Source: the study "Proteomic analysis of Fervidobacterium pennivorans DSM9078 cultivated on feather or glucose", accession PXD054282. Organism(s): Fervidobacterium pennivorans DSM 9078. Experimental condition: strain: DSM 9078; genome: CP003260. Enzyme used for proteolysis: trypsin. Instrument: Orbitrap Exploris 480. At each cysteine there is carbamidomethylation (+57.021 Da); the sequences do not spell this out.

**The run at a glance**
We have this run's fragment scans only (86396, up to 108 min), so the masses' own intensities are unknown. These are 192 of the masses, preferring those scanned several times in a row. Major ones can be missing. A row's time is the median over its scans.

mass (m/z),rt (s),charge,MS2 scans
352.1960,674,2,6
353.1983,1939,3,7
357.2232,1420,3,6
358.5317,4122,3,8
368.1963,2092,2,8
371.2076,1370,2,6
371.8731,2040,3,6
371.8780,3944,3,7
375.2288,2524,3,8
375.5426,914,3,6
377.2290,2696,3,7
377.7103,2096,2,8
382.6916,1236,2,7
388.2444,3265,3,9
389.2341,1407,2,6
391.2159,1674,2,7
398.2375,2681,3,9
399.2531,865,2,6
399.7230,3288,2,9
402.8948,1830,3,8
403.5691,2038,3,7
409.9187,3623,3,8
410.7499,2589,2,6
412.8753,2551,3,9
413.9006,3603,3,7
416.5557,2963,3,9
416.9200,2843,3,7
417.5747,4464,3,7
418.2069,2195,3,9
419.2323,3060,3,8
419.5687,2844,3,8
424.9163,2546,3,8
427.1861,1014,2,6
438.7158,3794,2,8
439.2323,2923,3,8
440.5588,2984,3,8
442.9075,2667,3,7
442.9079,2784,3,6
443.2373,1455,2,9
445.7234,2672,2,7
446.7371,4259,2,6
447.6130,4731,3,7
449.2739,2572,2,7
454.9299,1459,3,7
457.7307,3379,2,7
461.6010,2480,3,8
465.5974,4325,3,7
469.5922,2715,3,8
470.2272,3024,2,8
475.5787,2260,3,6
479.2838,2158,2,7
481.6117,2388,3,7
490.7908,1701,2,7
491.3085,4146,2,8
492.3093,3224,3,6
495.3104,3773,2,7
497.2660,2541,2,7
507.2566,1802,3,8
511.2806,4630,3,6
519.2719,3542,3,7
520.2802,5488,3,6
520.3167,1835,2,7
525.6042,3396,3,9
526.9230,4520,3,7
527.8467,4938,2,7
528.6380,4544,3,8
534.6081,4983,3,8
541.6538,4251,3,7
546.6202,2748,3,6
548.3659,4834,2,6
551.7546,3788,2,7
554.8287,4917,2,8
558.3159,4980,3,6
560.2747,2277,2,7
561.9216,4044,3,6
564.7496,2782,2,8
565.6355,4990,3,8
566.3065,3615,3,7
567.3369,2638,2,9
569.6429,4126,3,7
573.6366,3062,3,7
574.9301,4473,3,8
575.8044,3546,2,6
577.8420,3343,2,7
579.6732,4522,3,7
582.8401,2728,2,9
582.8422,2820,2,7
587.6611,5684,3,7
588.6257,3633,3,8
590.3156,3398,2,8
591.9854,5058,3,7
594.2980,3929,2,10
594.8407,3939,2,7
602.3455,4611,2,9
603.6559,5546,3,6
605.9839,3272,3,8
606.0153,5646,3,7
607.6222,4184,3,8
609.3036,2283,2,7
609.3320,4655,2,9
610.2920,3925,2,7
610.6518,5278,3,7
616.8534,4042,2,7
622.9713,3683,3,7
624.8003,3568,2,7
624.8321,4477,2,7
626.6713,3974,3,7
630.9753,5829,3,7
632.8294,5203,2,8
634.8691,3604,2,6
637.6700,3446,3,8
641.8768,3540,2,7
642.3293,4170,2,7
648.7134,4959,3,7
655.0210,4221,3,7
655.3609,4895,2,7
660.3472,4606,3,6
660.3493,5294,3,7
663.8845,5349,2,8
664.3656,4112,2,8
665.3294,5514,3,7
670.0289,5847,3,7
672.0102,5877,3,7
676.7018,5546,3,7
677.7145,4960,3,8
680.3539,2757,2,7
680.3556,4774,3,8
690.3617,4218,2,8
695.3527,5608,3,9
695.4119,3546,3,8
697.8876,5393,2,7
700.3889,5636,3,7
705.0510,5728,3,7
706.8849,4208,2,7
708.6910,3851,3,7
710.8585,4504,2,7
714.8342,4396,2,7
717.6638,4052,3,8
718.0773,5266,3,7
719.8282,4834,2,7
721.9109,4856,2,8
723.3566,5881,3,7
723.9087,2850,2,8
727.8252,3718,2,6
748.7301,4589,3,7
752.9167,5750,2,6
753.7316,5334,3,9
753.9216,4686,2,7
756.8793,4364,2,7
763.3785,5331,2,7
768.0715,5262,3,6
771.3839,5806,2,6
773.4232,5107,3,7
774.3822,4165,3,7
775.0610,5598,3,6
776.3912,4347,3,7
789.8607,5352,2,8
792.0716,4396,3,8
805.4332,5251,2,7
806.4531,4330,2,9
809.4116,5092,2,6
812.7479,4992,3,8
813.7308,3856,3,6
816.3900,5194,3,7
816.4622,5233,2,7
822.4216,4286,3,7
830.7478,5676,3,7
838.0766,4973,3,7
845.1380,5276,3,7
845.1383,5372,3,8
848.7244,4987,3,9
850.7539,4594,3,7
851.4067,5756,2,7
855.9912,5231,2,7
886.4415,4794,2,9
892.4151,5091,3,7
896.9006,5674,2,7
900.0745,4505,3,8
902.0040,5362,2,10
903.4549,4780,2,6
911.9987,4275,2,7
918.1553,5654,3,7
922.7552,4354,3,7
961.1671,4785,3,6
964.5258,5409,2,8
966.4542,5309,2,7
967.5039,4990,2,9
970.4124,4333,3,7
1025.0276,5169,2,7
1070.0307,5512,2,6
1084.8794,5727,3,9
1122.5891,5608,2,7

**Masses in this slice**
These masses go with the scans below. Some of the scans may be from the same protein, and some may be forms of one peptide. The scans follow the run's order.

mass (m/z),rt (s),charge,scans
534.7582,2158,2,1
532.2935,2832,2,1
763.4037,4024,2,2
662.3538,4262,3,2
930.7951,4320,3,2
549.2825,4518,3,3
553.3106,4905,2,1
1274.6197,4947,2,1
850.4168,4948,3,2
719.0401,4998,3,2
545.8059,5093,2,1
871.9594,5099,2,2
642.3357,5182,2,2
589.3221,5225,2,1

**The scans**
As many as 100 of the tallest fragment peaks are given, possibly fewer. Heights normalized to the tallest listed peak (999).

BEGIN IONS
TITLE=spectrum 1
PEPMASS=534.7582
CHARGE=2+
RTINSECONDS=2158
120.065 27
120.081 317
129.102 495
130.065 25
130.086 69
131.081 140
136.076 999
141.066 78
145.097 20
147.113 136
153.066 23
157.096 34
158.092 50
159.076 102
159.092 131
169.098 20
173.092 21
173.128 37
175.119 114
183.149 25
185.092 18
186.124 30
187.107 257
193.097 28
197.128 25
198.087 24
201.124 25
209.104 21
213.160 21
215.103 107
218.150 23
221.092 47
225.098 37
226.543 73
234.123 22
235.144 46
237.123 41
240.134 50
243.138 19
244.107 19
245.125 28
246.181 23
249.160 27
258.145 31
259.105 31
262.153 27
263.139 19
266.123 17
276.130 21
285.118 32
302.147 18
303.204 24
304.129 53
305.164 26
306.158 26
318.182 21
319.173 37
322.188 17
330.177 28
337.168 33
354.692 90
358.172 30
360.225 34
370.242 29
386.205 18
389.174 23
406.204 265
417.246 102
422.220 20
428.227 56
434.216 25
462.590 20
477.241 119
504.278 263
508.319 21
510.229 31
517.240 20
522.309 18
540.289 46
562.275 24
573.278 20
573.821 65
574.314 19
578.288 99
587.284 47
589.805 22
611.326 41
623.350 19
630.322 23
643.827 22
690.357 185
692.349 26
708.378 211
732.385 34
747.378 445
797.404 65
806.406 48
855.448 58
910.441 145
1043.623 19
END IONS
Candidates, best first:
1) GTYGWSGGGVK | 0.99
Annotated peaks: y1-H2O (129.102), y1-NH3 (130.086), a2 (131.081), Y immonium (136.076), b2-H2O (141.066), y1 (147.113), int GV (157.096), b2 (159.076), W immonium (159.092), int YG-CO (193.097), int YG (221.092), int GW (244.107), y2 (246.181), int SGGG (259.105), y3 (303.204), b3-H2O (304.129), y7-NH3++ (337.168), y4 (360.225), y5 (417.246), y6 (504.278), y7 (690.357), y8 (747.378), y9 (910.441)

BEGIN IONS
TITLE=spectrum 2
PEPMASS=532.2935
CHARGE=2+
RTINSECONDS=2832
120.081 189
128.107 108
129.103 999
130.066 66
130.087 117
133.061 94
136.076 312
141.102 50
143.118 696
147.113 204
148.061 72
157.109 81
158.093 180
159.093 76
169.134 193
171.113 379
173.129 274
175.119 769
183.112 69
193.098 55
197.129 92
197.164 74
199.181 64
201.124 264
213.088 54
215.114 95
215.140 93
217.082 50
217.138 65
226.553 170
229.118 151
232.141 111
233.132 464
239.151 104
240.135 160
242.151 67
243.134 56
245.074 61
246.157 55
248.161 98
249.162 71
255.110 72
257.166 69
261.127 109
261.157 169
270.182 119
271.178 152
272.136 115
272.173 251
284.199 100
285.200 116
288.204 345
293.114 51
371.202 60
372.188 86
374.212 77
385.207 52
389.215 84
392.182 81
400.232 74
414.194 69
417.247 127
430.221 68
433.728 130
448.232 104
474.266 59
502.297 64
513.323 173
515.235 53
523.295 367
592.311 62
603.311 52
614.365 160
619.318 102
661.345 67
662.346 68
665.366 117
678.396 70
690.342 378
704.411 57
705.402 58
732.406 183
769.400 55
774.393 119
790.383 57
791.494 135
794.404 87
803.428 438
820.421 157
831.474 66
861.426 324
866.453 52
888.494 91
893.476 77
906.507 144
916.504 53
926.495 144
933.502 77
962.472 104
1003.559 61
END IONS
Candidates, best first:
1) GIVEYIQKN | 0.90
Annotated peaks: y1 (133.061), Y immonium (136.076), a2 (143.118), b2 (171.113), y2 (261.157), b3 (270.182), y3-H2O (371.202), y3-NH3 (372.188), y3 (389.215), int VEY (392.182), y4 (502.297), y5 (665.366), y6 (794.404), b7 (803.428), y7 (893.476)

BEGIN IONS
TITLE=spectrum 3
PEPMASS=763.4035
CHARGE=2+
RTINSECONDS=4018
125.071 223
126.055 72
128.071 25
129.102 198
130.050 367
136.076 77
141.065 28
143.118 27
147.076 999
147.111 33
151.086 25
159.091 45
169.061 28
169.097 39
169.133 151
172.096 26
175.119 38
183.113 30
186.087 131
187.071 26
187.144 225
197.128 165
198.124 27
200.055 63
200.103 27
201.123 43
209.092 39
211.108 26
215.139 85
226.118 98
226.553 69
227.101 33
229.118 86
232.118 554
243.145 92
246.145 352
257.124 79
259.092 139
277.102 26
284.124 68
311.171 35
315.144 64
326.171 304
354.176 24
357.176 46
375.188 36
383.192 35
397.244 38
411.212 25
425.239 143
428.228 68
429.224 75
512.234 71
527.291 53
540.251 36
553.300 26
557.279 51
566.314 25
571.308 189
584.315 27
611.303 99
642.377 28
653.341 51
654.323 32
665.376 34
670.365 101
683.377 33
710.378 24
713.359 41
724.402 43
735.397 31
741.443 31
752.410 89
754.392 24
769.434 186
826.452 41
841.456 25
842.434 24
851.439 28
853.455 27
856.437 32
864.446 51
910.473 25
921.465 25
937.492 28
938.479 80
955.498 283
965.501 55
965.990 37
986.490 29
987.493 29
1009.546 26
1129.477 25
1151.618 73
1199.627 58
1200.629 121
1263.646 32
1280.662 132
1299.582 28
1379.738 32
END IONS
Candidates, best first:
1) NKWQLVGEPVEVQ | 0.99
Annotated peaks: y1-NH3 (130.050), y1 (147.076), W immonium (159.091), int GE-H2O (169.061), int PV-CO (169.133), int GE (187.071), int PV (197.128), int EP-H2O (209.092), b2-NH3 (226.118), int EP (227.101), y2-NH3 (229.118), b2 (243.145), y2 (246.145), int GEP (284.124), int WQ (315.144), int EPV (326.171), y3-H2O (357.176), y3 (375.188), int VGEP (383.192), b3-H2O (411.212), int PVEV (425.239), int WQL (428.228), b3 (429.224), b4-NH3 (540.251), y5-H2O (553.300), b4 (557.279), y5 (571.308), b5-NH3 (653.341), b5 (670.365), a6 (741.443), b6-NH3 (752.410), precursor-H2O++ (754.392), b6 (769.434), b7 (826.452), y8 (856.437), b8-H2O (937.492), b8-NH3 (938.479), b8 (955.498), b10 (1151.618), b11-NH3 (1263.646), b11 (1280.662), b12 (1379.738)

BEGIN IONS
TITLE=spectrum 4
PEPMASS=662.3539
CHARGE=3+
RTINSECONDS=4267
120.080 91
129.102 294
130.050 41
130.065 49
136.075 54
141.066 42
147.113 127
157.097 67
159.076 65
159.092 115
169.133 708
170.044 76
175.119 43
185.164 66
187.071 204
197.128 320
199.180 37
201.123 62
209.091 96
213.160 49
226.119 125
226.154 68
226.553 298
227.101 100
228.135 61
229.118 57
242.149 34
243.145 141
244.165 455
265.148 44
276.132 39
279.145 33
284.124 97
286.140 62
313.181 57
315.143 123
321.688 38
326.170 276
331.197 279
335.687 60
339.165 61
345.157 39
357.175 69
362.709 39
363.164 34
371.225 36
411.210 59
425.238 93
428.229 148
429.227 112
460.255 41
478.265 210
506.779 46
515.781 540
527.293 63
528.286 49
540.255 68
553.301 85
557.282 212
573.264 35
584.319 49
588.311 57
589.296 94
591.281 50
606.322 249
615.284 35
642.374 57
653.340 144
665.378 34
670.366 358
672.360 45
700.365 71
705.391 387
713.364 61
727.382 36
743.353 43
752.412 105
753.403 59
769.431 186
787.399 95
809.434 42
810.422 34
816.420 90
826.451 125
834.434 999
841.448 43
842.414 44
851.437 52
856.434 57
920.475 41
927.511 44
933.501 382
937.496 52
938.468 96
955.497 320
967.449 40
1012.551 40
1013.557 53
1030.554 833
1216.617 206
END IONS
Compared with scan 3, the neutral mass is about 459.25 Da heavier. Shared peaks include that scan's b2, b3, b4, b5, b6, b7 and b8. Shifted by that mass: scan 3's y1 to 606.322 (y5 here), y2 to 705.391 (y6 here), y3 to 834.434 (y7 here), y5 to 1030.554 (y9 here).
Candidates, best first:
1) NKWQLVGEPVEVQFSPK | 0.99
Annotated peaks: F immonium (120.080), y1-H2O (129.102), y1 (147.113), y3-H2O++ (157.097), int GE-CO (159.076), W immonium (159.092), int PV-CO (169.133), int LV-CO (185.164), int GE (187.071), int PV (197.128), int VE-CO (201.123), int EP-H2O (209.091), int LV (213.160), b2-NH3 (226.119), y2-H2O (226.154), int EP (227.101), int VQ (228.135), int VE (229.118), int QL (242.149), b2 (243.145), y2 (244.165), int QF (276.132), b4++ (279.145), int GEP (284.124), int VGE (286.140), int WQ (315.143), int EPV (326.170), y3 (331.197), b5++ (335.687), int EVQ-H2O (339.165), int QFS-H2O (345.157), int EVQ (357.175), int QFS (363.164), b3-H2O (411.210), int PVEV (425.238), int WQL (428.229), b3 (429.227), y4-H2O (460.255), y4 (478.265), y9-H2O++ (506.779), y9++ (515.781), int WQLV (527.293), b4-NH3 (540.255), int PVEVQ (553.301), b4 (557.282), y5-H2O (588.311), y5-NH3 (589.296), y5 (606.322), a5 (642.374), b5-NH3 (653.340), b5 (670.366), int PVEVQF (700.365), y6 (705.391), b6-NH3 (752.412), b6 (769.431), b7-NH3 (809.434), y7-H2O (816.420), b7 (826.451), y7 (834.434), y8 (933.501), b8-NH3 (938.468), b8 (955.497), y9-H2O (1012.551), y9 (1030.554), y11 (1216.617)

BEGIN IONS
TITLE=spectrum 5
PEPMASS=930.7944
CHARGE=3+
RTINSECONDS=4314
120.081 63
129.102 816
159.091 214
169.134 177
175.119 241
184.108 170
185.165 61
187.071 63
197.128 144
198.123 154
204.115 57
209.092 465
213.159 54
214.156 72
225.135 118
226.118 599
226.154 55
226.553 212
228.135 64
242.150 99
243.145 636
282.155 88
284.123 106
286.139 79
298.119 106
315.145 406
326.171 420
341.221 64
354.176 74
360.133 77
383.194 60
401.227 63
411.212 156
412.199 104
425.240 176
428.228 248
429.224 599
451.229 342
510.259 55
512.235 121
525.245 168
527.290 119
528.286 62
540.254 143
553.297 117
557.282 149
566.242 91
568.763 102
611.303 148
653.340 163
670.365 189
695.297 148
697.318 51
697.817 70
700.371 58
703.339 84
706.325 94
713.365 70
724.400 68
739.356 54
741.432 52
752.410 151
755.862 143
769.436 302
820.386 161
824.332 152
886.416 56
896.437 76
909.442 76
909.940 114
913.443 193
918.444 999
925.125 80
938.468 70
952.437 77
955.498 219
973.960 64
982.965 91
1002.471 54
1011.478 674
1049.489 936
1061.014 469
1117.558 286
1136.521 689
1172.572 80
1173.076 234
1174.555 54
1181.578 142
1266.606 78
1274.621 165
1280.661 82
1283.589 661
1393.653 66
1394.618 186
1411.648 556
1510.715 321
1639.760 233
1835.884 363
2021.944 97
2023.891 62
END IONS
Relative to scan 4, this peptide measures about 805.32 Da heavier. The peaks in common include scan 4's b2, b3, b4, b5, b6 and b8. Moved by the same mass: scan 4's y1 to 952.437 (y7 here), y2 to 1049.489 (y8 here), y3 to 1136.521 (y9 here), y4 to 1283.589 (y10 here), y5 to 1411.648 (y11 here).
Candidates, best first:
1) NKWQLVGEPVEVQFSPKEEDFER | 0.99
Annotated peaks: F immonium (120.081), W immonium (159.091), int PV-CO (169.134), y1 (175.119), int LV-CO (185.165), int GE (187.071), int PV (197.128), int LV (213.159), int QL-CO (214.156), b2-H2O (225.135), y3++ (226.118), int PK (226.154), int VQ (228.135), int QL (242.150), b2 (243.145), int GEP (284.123), int VGE (286.139), int WQ (315.145), int EPV (326.171), int QLV (341.221), int VGEP (383.194), a3 (401.227), b3-H2O (411.212), b3-NH3 (412.199), int PVEV (425.240), int WQL (428.228), b3 (429.224), y3 (451.229), y8++ (525.245), b4-NH3 (540.254), int PVEVQ (553.297), b4 (557.282), y9++ (568.763), b5-NH3 (653.340), b5 (670.365), y5 (695.297), y11-H2O++ (697.318), y11-NH3++ (697.817), y11++ (706.325), b6-NH3 (752.410), y12++ (755.862), b6 (769.436), y13++ (820.386), y15-H2O++ (909.442), y15-H2O++ isotope (909.940), y15++ (918.444), precursor-NH3+++ (925.125), b8-NH3 (938.468), y7 (952.437), b8 (955.498), y16-H2O++ (973.960), y16++ (982.965), y17-H2O++ (1002.471), y17++ (1011.478), y8 (1049.489), y18++ (1061.014), y19++ (1117.558), y9 (1136.521), y20-H2O++ (1172.572), y20-NH3++ (1173.076), y20++ (1181.578), y21++ (1274.621), b11 (1280.661), y10 (1283.589), y11-NH3 (1394.618), y11 (1411.648), y12 (1510.715), y13 (1639.760), y15 (1835.884), y17 (2021.944)

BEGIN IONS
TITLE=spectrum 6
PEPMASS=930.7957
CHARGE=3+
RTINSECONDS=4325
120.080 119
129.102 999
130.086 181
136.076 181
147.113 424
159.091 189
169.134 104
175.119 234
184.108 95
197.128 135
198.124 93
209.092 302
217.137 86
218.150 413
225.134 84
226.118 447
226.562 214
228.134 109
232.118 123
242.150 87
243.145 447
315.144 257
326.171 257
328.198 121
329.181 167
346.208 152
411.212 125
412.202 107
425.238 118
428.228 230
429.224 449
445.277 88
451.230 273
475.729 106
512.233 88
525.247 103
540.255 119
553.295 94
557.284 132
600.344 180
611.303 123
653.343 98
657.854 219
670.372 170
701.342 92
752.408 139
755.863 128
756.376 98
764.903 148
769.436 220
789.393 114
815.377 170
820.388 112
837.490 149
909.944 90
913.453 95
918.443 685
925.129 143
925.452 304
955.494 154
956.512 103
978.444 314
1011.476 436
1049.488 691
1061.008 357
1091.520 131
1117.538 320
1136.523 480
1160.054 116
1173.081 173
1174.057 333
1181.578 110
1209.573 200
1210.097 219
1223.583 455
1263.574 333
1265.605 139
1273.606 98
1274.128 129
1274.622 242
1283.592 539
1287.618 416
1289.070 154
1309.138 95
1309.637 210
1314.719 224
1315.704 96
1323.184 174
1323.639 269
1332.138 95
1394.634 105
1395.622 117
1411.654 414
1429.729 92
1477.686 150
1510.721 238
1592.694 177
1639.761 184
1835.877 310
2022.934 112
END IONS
The same precursor as scan 5 and at about the same time. Shared peaks include scan 5's y13, y13++, y15, y15++, y17++, y18++, y20++ and y21++.
Candidates, best first:
1) NKWQLVGEPVEVQFSPKEEDFER | 0.99
Annotated peaks: F immonium (120.080), W immonium (159.091), int PV-CO (169.134), y1 (175.119), int PV (197.128), b2-H2O (225.134), y3++ (226.118), int VQ (228.134), int QL (242.150), b2 (243.145), int WQ (315.144), int EPV (326.171), b3-H2O (411.212), b3-NH3 (412.202), int PVEV (425.238), int WQL (428.228), b3 (429.224), y3 (451.230), y8++ (525.247), b4-NH3 (540.255), int PVEVQ (553.295), b4 (557.284), b5-NH3 (653.343), b5 (670.372), b6-NH3 (752.408), y12++ (755.863), b6 (769.436), y13++ (820.388), y15++ (918.443), precursor-NH3+++ (925.129), b8 (955.494), y17++ (1011.476), y8 (1049.488), y18++ (1061.008), y9 (1136.523), y20++ (1181.578), y21++ (1274.622), y10 (1283.592), y11-NH3 (1394.634), y11 (1411.654), y12 (1510.721), y13 (1639.761), y15 (1835.877)

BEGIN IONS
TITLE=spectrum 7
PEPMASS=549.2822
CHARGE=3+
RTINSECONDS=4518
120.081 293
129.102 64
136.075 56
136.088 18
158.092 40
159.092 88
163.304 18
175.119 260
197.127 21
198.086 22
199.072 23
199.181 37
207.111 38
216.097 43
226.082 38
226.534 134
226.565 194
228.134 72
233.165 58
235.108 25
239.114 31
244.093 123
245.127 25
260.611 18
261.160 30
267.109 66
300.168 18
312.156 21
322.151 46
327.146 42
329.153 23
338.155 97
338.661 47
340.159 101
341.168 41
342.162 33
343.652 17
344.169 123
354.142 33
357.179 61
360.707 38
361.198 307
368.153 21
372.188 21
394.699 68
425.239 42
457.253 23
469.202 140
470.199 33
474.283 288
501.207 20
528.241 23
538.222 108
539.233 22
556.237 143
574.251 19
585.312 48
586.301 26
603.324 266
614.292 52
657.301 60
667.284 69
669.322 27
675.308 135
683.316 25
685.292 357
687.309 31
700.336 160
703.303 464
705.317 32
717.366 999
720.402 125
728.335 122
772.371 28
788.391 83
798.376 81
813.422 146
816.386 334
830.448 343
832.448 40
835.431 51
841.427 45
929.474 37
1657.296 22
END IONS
Candidates, best first:
1) TTHESFIINEIWR | 0.99
Annotated peaks: F immonium (120.081), y1-NH3 (158.092), W immonium (159.092), y1 (175.119), int NE-CO (216.097), int NE-H2O (226.082), int IN (228.134), int FI-CO (233.165), b4++ (235.108), int TH (239.114), int NE (244.093), int FI (261.160), int HE (267.109), int IW (300.168), b3-H2O (322.151), b3 (340.159), y2-NH3 (344.169), int HES (354.142), int INE (357.179), y2 (361.198), int THE (368.153), y3-NH3 (457.253), b4 (469.202), y3 (474.283), int HESF (501.207), a5 (528.241), b5-H2O (538.222), b5 (556.237), y4-H2O (585.312), y4-NH3 (586.301), y4 (603.324), a6 (675.308), b6-H2O (685.292), y5-NH3 (700.336), b6 (703.303), y5 (717.366), a7 (788.391), b7-H2O (798.376), y6-NH3 (813.422), b7 (816.386), y6 (830.448), b8 (929.474)

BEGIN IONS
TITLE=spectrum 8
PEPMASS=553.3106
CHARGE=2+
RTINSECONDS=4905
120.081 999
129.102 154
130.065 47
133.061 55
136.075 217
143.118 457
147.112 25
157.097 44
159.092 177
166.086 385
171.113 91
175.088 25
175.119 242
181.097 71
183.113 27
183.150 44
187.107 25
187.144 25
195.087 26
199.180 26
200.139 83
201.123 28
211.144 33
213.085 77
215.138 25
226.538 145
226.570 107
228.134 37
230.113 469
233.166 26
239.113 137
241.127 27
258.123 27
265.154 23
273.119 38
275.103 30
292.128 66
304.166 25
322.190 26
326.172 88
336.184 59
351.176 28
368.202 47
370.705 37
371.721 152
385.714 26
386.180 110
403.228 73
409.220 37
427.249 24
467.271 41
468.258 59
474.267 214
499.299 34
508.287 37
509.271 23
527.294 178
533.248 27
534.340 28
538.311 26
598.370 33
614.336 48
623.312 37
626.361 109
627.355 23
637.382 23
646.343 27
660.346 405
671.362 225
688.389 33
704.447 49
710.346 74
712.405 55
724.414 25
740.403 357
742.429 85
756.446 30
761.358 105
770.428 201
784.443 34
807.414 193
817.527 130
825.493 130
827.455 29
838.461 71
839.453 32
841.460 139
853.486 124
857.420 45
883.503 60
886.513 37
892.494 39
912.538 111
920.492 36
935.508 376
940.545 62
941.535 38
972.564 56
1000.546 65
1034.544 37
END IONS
Candidates, best first:
1) GLPNRVFGVF | 0.99
Annotated peaks: F immonium (120.081), a2 (143.118), y1 (166.086), b2 (171.113), y2 (265.154), y3-H2O (304.166), int PNR (368.202), int PNRV (467.271), y8++ (468.258), b5 (538.311), b6 (637.382), int PNRVFG (671.362), y6 (724.414), a7 (756.446), b7 (784.443), y7 (838.461), b8 (841.460), a9 (912.538), y8 (935.508), b9 (940.545)

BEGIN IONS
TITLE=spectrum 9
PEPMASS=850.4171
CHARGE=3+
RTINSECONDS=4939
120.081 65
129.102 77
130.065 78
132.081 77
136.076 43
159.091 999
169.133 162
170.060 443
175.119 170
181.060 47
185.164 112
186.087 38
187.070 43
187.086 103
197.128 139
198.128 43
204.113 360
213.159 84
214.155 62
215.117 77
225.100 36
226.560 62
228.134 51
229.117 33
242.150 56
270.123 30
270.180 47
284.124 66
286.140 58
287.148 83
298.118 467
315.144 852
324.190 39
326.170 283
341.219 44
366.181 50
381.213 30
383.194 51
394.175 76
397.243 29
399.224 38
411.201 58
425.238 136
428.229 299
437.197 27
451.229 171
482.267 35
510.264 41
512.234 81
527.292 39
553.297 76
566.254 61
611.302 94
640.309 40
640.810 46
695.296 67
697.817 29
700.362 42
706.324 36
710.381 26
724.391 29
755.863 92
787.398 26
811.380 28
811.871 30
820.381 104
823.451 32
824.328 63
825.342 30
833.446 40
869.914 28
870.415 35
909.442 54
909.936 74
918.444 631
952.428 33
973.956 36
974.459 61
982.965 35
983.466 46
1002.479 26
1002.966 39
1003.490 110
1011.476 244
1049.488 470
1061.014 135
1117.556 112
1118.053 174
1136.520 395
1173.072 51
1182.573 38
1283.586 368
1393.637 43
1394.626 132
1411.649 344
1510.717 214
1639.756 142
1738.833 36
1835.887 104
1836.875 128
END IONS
Candidates, best first:
1) WQLVGEPVEVQFSPKEEDFER with an M+1 precursor | 0.99
Annotated peaks: F immonium (120.081), W immonium (159.091), int PV-CO (169.133), y1 (175.119), int LV-CO (185.164), int GE (187.070), int PV (197.128), int LV (213.159), int QL-CO (214.155), int VQ (228.134), int VE (229.117), int QL (242.150), int LVG (270.180), int GEP (284.124), int VGE (286.140), a2 (287.148), b2-NH3 (298.118), b2 (315.144), int EPV (326.170), int QLV (341.219), int VGEP (383.194), int LVGE (399.224), b3-NH3 (411.201), int PVEV (425.238), b3 (428.229), y3 (451.229), b4-NH3 (510.264), b4 (527.292), int PVEVQ (553.297), y4 (566.254), y5 (695.296), y11-NH3++ (697.817), int PVEVQF (700.362), y11++ (706.324), y12++ (755.863), y13-H2O++ (811.380), y13-NH3++ (811.871), y13++ (820.381), y14++ (869.914), y14++ isotope (870.415), y15-H2O++ (909.442), y15-NH3++ (909.936), y15++ (918.444), y7 (952.428), y16-H2O++ (973.956), y16-NH3++ (974.459), y16++ (982.965), y16++ isotope (983.466), y17-H2O++ (1002.479), y17-NH3++ (1002.966), y17++ (1011.476), y8 (1049.488), y18++ (1061.014), y19++ (1117.556), y19++ isotope (1118.053), y9 (1136.520), y20-NH3++ (1173.072), y10 (1283.586), y11-H2O (1393.637), y11-NH3 (1394.626), y11 (1411.649), y12 (1510.717), y13 (1639.756), y14 (1738.833), y15 (1835.887)

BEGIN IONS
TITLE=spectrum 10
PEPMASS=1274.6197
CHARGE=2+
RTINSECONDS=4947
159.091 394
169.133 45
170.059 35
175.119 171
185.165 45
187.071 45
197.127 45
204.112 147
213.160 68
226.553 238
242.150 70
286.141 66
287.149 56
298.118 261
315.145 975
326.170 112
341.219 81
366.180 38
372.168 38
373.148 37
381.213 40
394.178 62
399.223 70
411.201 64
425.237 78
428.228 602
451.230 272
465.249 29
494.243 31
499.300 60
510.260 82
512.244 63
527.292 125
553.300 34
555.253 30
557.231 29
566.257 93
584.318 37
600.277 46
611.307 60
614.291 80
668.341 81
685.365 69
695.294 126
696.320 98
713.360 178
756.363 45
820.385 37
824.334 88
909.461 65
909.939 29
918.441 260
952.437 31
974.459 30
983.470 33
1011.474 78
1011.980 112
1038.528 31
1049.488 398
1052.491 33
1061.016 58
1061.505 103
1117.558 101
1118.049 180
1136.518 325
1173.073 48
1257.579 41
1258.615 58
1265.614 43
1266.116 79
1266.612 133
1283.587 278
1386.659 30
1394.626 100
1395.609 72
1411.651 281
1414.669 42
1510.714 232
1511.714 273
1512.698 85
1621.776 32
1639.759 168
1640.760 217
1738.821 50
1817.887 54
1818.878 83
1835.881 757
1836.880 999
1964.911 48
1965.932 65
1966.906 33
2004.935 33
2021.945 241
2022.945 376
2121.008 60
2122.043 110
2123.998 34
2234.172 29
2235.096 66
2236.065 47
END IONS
Compared with scan 5, the neutral mass is about 242.14 Da lighter. Shared peaks include that scan's y13, y13++, y15, y15++, y17, y17++, y18++ and y19++. Shifted by that mass: that scan's b4 to 315.145 (b2 here), b5 to 428.228 (b3 here), b6 to 527.292 (b4 here), b8 to 713.360 (b6 here), b11 to 1038.528 (b9 here).
Candidates, best first:
1) WQLVGEPVEVQFSPKEEDFER | 0.99
Annotated peaks: W immonium (159.091), int PV-CO (169.133), y1 (175.119), int LV-CO (185.165), int GE (187.071), int PV (197.127), int LV (213.160), int QL (242.150), int VGE (286.141), a2 (287.149), b2-NH3 (298.118), b2 (315.145), int EPV (326.170), int QLV (341.219), int LVGE (399.223), b3-NH3 (411.201), int PVEV (425.237), b3 (428.228), y3 (451.230), a4 (499.300), b4 (527.292), int PVEVQ (553.300), y4 (566.257), b5 (584.318), a6 (685.365), y5 (695.294), b6 (713.360), y13++ (820.385), y6 (824.334), y15-NH3++ (909.939), y15++ (918.441), y7 (952.437), y16-NH3++ (974.459), b17-NH3++ (983.470), y17++ (1011.474), y17++ isotope (1011.980), b9 (1038.528), y8 (1049.488), y18-NH3++ (1052.491), y18++ (1061.016), y19++ (1117.558), y9 (1136.518), y20-NH3++ (1173.073), precursor-H2O++ (1265.614), precursor-NH3++ (1266.116), precursor-NH3++ isotope (1266.612), y10 (1283.587), y11-NH3 (1394.626), y11 (1411.651), y12 (1510.714), y12 isotope (1511.714), y13 (1639.759), y13 isotope (1640.760), y14 (1738.821), y15-H2O (1817.887), y15-H2O isotope (1818.878), y15 (1835.881), y15 isotope (1836.880), y16 (1964.911), y17-NH3 (2004.935), y17 (2021.945), y17 isotope (2022.945), y18 (2121.008)

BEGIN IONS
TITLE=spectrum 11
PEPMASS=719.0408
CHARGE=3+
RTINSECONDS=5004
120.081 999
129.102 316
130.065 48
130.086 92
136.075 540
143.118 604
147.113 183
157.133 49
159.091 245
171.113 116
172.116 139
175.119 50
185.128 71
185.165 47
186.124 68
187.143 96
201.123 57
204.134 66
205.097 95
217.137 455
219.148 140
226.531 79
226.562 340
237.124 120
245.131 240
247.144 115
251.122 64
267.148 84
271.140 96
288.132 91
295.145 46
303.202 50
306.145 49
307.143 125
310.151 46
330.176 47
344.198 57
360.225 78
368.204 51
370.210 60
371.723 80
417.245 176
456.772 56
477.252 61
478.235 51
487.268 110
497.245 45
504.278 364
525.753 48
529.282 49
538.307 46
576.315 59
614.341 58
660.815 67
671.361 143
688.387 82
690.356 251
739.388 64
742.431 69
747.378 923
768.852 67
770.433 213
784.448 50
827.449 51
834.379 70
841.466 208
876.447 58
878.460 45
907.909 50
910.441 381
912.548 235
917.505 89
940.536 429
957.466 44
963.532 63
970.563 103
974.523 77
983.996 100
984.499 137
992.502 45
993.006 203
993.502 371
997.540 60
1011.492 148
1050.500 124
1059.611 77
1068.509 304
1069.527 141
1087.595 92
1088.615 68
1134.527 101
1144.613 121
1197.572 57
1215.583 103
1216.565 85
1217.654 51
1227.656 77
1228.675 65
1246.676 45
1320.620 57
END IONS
Compared with scan 8, the neutral mass is about 1049.49 Da heavier. Shared peaks include scan 8's b2, b5, b7, b8 and b9. Shifted by that mass, divided by the ion's charge: that scan's y1 to 1215.583 (y12 here), y8++ to 993.006 (y19++ here).
Candidates, best first:
1) GLPNRVFGVFGTYGWSGGGVK | 0.99
Annotated peaks: F immonium (120.081), y1-H2O (129.102), y1-NH3 (130.086), Y immonium (136.075), a2 (143.118), y1 (147.113), W immonium (159.091), b2 (171.113), int FG (205.097), int VF-CO (219.148), int VF (247.144), int GGGV (271.140), int FGT-H2O (288.132), y3 (303.202), int FGT (306.145), y4 (360.225), int PNR (368.204), y5 (417.245), y10-H2O++ (497.245), y6 (504.278), y11-H2O++ (525.753), b5 (538.307), b12-H2O++ (614.341), int PNRVFG (671.361), y7 (690.356), y8 (747.378), b7 (784.448), b8 (841.466), y17-H2O++ (878.460), y9 (910.441), b9 (940.536), y19-H2O++ (983.996), y19-NH3++ (984.499), y19++ (993.006), y19++ isotope (993.502), y10 (1011.492), y11-H2O (1050.500), a10 (1059.611), y11 (1068.509), b10 (1087.595), y12-H2O (1197.572), y12 (1215.583), b12-H2O (1227.656)
Another precursor seems to contribute: MIVFMTDWGNSHYVGICK, 3+, precursor 720.00. Ions: b2 (245.131), y2 (307.143), b3 (344.198), y4 (477.252), y5 (576.315), y11 (1320.620)

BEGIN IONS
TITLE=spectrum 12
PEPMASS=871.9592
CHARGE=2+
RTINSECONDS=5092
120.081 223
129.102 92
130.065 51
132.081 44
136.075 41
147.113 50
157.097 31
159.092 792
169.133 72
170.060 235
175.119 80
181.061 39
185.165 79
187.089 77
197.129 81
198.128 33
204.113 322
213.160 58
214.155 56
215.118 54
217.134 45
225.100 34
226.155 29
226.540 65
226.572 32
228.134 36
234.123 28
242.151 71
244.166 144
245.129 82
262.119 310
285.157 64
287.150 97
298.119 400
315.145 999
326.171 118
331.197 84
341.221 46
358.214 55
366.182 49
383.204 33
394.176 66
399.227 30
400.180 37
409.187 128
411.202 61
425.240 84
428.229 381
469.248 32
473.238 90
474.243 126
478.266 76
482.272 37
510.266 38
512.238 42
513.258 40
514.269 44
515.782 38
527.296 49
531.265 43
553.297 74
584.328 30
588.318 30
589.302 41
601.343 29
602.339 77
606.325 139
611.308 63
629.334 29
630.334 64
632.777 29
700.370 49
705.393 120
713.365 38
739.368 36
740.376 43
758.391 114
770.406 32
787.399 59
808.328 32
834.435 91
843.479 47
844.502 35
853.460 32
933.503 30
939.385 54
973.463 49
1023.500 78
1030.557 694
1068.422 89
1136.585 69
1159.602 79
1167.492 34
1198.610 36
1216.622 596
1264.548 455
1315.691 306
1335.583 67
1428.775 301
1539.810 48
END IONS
Relative to scan 4, the neutral mass is about 242.14 Da lighter. Recurring here: that scan's y4, y5, y6, y7, y8, y9, y9++ and y11. Shifted by that mass: that scan's b4 to 315.145 (b2 here), b5 to 428.229 (b3 here), b6 to 527.296 (b4 here), b8 to 713.365 (b6 here).
Candidates, best first:
1) WQLVGEPVEVQFSPK | 0.99
Annotated peaks: F immonium (120.081), y1-H2O (129.102), y1 (147.113), int VG (157.097), W immonium (159.092), int PV-CO (169.133), int LV-CO (185.165), int PV (197.129), int LV (213.160), int QL-CO (214.155), y2-H2O (226.155), int VQ (228.134), int QL (242.151), y2 (244.166), a2 (287.150), b2-NH3 (298.119), b2 (315.145), int EPV (326.171), y3 (331.197), int QLV (341.221), int LVGE (399.227), b3-NH3 (411.202), int PVEV (425.240), b3 (428.229), y4 (478.266), b4-NH3 (510.266), y9++ (515.782), b4 (527.296), int PVEVQ (553.297), y5-H2O (588.318), y5-NH3 (589.302), y5 (606.325), int PVEVQF (700.370), y6 (705.393), b6 (713.365), y14-NH3++ (770.406), y7 (834.435), y8 (933.503), y9 (1030.557), y10 (1159.602), y11-H2O (1198.610), y11 (1216.622), y12 (1315.691), y13 (1428.775), y14-NH3 (1539.810)
Another precursor seems to contribute: FNFAPVEMCQVMDR, 2+, precursor 872.39. Ions: y1 (175.119), b2 (262.119), b3 (409.187), y7 (939.385), y8 (1068.422), y9 (1167.492), y10 (1264.548), y11 (1335.583)

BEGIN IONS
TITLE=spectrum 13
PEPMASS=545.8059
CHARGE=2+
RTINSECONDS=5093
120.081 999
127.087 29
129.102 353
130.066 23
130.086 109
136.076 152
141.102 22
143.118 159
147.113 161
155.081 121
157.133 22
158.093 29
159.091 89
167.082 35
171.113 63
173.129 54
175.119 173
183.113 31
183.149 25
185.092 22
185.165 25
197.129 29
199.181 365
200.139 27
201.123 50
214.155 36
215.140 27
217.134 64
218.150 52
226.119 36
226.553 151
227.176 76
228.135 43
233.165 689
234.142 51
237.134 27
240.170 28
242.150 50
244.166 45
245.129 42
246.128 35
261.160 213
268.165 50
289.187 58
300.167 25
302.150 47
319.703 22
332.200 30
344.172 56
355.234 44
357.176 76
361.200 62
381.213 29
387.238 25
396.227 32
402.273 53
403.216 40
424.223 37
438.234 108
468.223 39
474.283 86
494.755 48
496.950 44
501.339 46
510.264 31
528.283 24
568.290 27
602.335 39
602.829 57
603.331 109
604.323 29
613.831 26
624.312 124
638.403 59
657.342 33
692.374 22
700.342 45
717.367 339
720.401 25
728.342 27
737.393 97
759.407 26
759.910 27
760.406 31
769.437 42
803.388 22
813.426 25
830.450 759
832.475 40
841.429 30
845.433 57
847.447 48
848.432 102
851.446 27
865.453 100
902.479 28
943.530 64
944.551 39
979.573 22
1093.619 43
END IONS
Compared with scan 7, this peptide measures about 555.23 Da lighter. The peaks in common include that scan's y1, y2, y3, y4, y5 and y6. Moved by the same mass: scan 7's b7 to 261.160 (b2 here).
Candidates, best first:
1) FIINEIWR | 0.99
Annotated peaks: F immonium (120.081), y1-NH3 (158.093), W immonium (159.091), y1 (175.119), int II-CO (199.181), int IN-CO (200.139), int II (227.176), int IN (228.135), a2 (233.165), b2 (261.160), y2-NH3 (344.172), int INE (357.176), y2 (361.200), y3 (474.283), y4 (603.331), y5-NH3 (700.342), y5 (717.367), y6-NH3 (813.426), y6 (830.450), y7 (943.530)

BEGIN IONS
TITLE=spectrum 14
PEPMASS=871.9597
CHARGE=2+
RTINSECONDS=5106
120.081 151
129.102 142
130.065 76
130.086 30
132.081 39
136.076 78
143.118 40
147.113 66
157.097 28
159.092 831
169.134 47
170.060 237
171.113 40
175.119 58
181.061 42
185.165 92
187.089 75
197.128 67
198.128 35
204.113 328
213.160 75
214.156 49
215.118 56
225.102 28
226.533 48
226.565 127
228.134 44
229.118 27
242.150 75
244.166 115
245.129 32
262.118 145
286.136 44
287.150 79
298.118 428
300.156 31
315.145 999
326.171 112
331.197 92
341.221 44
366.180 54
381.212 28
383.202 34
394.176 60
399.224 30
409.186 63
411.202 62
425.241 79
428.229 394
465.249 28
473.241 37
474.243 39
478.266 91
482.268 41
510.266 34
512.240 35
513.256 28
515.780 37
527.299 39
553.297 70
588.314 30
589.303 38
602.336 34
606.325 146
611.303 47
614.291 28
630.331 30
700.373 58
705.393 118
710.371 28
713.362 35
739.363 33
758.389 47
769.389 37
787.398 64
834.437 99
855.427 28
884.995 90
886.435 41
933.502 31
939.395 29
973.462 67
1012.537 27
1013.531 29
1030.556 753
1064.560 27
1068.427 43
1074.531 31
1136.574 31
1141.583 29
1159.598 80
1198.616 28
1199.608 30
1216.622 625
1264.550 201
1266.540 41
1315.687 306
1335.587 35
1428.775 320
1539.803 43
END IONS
Same precursor as scan 12 and at about the same time. Shared peaks include that scan's y7, y8, y9, y9++, y10, y11, y12 and y13.
Candidates, best first:
1) WQLVGEPVEVQFSPK | 0.99
Annotated peaks: F immonium (120.081), y1-H2O (129.102), y1-NH3 (130.086), y1 (147.113), int VG (157.097), W immonium (159.092), int PV-CO (169.134), int LV-CO (185.165), int PV (197.128), int LV (213.160), int QL-CO (214.156), int VQ (228.134), int VE (229.118), int QL (242.150), y2 (244.166), a2 (287.150), b2-NH3 (298.118), b2 (315.145), int EPV (326.171), y3 (331.197), int QLV (341.221), int LVGE (399.224), b3-NH3 (411.202), int PVEV (425.241), b3 (428.229), y4 (478.266), b4-NH3 (510.266), y9++ (515.780), b4 (527.299), int PVEVQ (553.297), y5-H2O (588.314), y5-NH3 (589.303), y5 (606.325), y6 (705.393), b6 (713.362), y7 (834.437), y8 (933.502), y9-H2O (1012.537), y9-NH3 (1013.531), y9 (1030.556), y10-H2O (1141.583), y10 (1159.598), y11-H2O (1198.616), y11 (1216.622), y12 (1315.687), y13 (1428.775), y14-NH3 (1539.803)
Another precursor seems to contribute: FNFAPVEMCQVMDR, 2+, precursor 872.39. Ions: y1 (175.119), b2 (262.118), b3 (409.186), y8 (1068.427), y10 (1264.550), y11 (1335.587)

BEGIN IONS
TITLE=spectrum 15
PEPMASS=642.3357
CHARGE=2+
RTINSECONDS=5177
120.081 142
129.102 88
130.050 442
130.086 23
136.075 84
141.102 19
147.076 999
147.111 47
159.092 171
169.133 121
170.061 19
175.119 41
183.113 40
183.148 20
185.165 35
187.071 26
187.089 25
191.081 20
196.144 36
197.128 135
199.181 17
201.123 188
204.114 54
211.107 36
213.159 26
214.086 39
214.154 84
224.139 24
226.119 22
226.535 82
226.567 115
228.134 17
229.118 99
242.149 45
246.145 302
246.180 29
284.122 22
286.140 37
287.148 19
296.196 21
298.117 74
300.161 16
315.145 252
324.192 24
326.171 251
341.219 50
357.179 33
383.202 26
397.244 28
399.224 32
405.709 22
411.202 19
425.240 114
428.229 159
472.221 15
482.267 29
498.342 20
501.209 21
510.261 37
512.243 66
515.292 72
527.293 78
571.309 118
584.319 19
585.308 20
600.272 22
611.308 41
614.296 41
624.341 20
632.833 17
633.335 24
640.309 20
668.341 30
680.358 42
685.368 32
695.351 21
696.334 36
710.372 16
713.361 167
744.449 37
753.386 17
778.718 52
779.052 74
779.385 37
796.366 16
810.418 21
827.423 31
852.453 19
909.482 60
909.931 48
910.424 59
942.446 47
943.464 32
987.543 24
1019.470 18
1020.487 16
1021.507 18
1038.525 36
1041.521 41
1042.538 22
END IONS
Relative to scan 3, the neutral mass is about 242.14 Da lighter. Shared peaks include scan 3's y1, y2 and y5. Shifted by that mass: scan 3's b4 to 315.145 (b2 here), b5 to 428.229 (b3 here), b6 to 527.293 (b4 here), b7 to 584.319 (b5 here), b8 to 713.361 (b6 here).
Candidates, best first:
1) WQLVGEPVEVQ | 0.99
Annotated peaks: y1-NH3 (130.050), y1 (147.076), W immonium (159.092), int PV-CO (169.133), int LV-CO (185.165), int GE (187.071), int PV (197.128), int LV (213.159), int QL-CO (214.154), y2-H2O (228.134), y2-NH3 (229.118), int QL (242.149), y2 (246.145), int GEP (284.122), int VGE (286.140), a2 (287.148), b2-NH3 (298.117), b2 (315.145), int EPV (326.171), int QLV (341.219), y3-H2O (357.179), int LVGE (399.224), b3-NH3 (411.202), int PVEV (425.240), b3 (428.229), b4 (527.293), y5 (571.309), b5 (584.319), precursor-H2O++ (633.335), a6 (685.368), b6-H2O (695.351), b6-NH3 (696.334), b6 (713.361), b7 (810.418), b8 (909.482), b9-NH3 (1021.507), b9 (1038.525)

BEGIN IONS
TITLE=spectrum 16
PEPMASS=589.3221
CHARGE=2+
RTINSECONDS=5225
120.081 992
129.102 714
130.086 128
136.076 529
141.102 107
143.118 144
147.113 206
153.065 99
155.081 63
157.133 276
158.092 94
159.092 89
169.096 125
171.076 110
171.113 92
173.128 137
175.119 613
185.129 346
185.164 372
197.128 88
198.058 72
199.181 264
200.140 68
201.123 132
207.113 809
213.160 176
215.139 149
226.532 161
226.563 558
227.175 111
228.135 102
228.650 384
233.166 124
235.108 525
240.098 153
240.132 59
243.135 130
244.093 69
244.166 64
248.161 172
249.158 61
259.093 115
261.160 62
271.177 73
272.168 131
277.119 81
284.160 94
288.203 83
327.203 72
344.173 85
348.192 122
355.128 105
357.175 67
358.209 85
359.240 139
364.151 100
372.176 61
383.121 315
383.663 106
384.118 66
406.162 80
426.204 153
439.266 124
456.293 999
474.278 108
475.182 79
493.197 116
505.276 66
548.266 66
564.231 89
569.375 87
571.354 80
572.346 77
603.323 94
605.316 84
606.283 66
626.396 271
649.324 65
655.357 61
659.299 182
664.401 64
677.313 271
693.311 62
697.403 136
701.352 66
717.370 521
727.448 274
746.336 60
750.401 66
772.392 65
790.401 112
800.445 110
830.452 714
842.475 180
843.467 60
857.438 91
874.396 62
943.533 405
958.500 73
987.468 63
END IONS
Against scan 13, the neutral mass is about 87.03 Da heavier. The peaks in common include that scan's y1, y3, y4, y5, y6 and y7. Shifted by that mass: that scan's b2 to 348.192 (b3 here).
Candidates, best first:
1) SFIINEIWR | 0.99
Annotated peaks: F immonium (120.081), y1-NH3 (158.092), W immonium (159.092), y1 (175.119), a2 (207.113), b2 (235.108), y2-NH3 (344.173), b3 (348.192), int INE (357.175), y3 (474.278), y4 (603.323), y5 (717.370), y6 (830.452), y7 (943.533)

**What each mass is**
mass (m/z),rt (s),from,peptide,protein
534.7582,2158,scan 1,GTYGWSGGGVK,Flavoprotein (H9UB99)
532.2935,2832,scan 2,GIVEYIQKN,Flavoprotein (H9UB99)
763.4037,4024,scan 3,NKWQLVGEPVEVQ,Flavoprotein (H9UB99)
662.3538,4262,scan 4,NKWQLVGEPVEVQFSPK,Flavoprotein (H9UB99)
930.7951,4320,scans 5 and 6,NKWQLVGEPVEVQFSPKEEDFER,Flavoprotein (H9UB99)
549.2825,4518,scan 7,TTHESFIINEIWR,Flavoprotein (H9UB99)
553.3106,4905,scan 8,GLPNRVFGVF,Flavoprotein (H9UB99)
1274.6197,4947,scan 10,WQLVGEPVEVQFSPKEEDFER,Flavoprotein (H9UB99)
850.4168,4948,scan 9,WQLVGEPVEVQFSPKEEDFER with an M+1 precursor,Flavoprotein (H9UB99)
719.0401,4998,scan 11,GLPNRVFGVFGTYGWSGGGVK,Flavoprotein (H9UB99)
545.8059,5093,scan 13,FIINEIWR,Flavoprotein (H9UB99)
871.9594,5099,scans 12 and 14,WQLVGEPVEVQFSPK,Flavoprotein (H9UB99)
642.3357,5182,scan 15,WQLVGEPVEVQ,Flavoprotein (H9UB99)
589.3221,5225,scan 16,SFIINEIWR,Flavoprotein (H9UB99)

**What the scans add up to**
- Scans 1, 2, 3, 4, 5, 6, 7, 8, 9, 10, 11, 12, 13, 14, 15 and 16: 13 peptides of Flavoprotein (Ferpe_0664, H9UB99). These scans cover residues 289-301 and 331-382 of its 397 residues.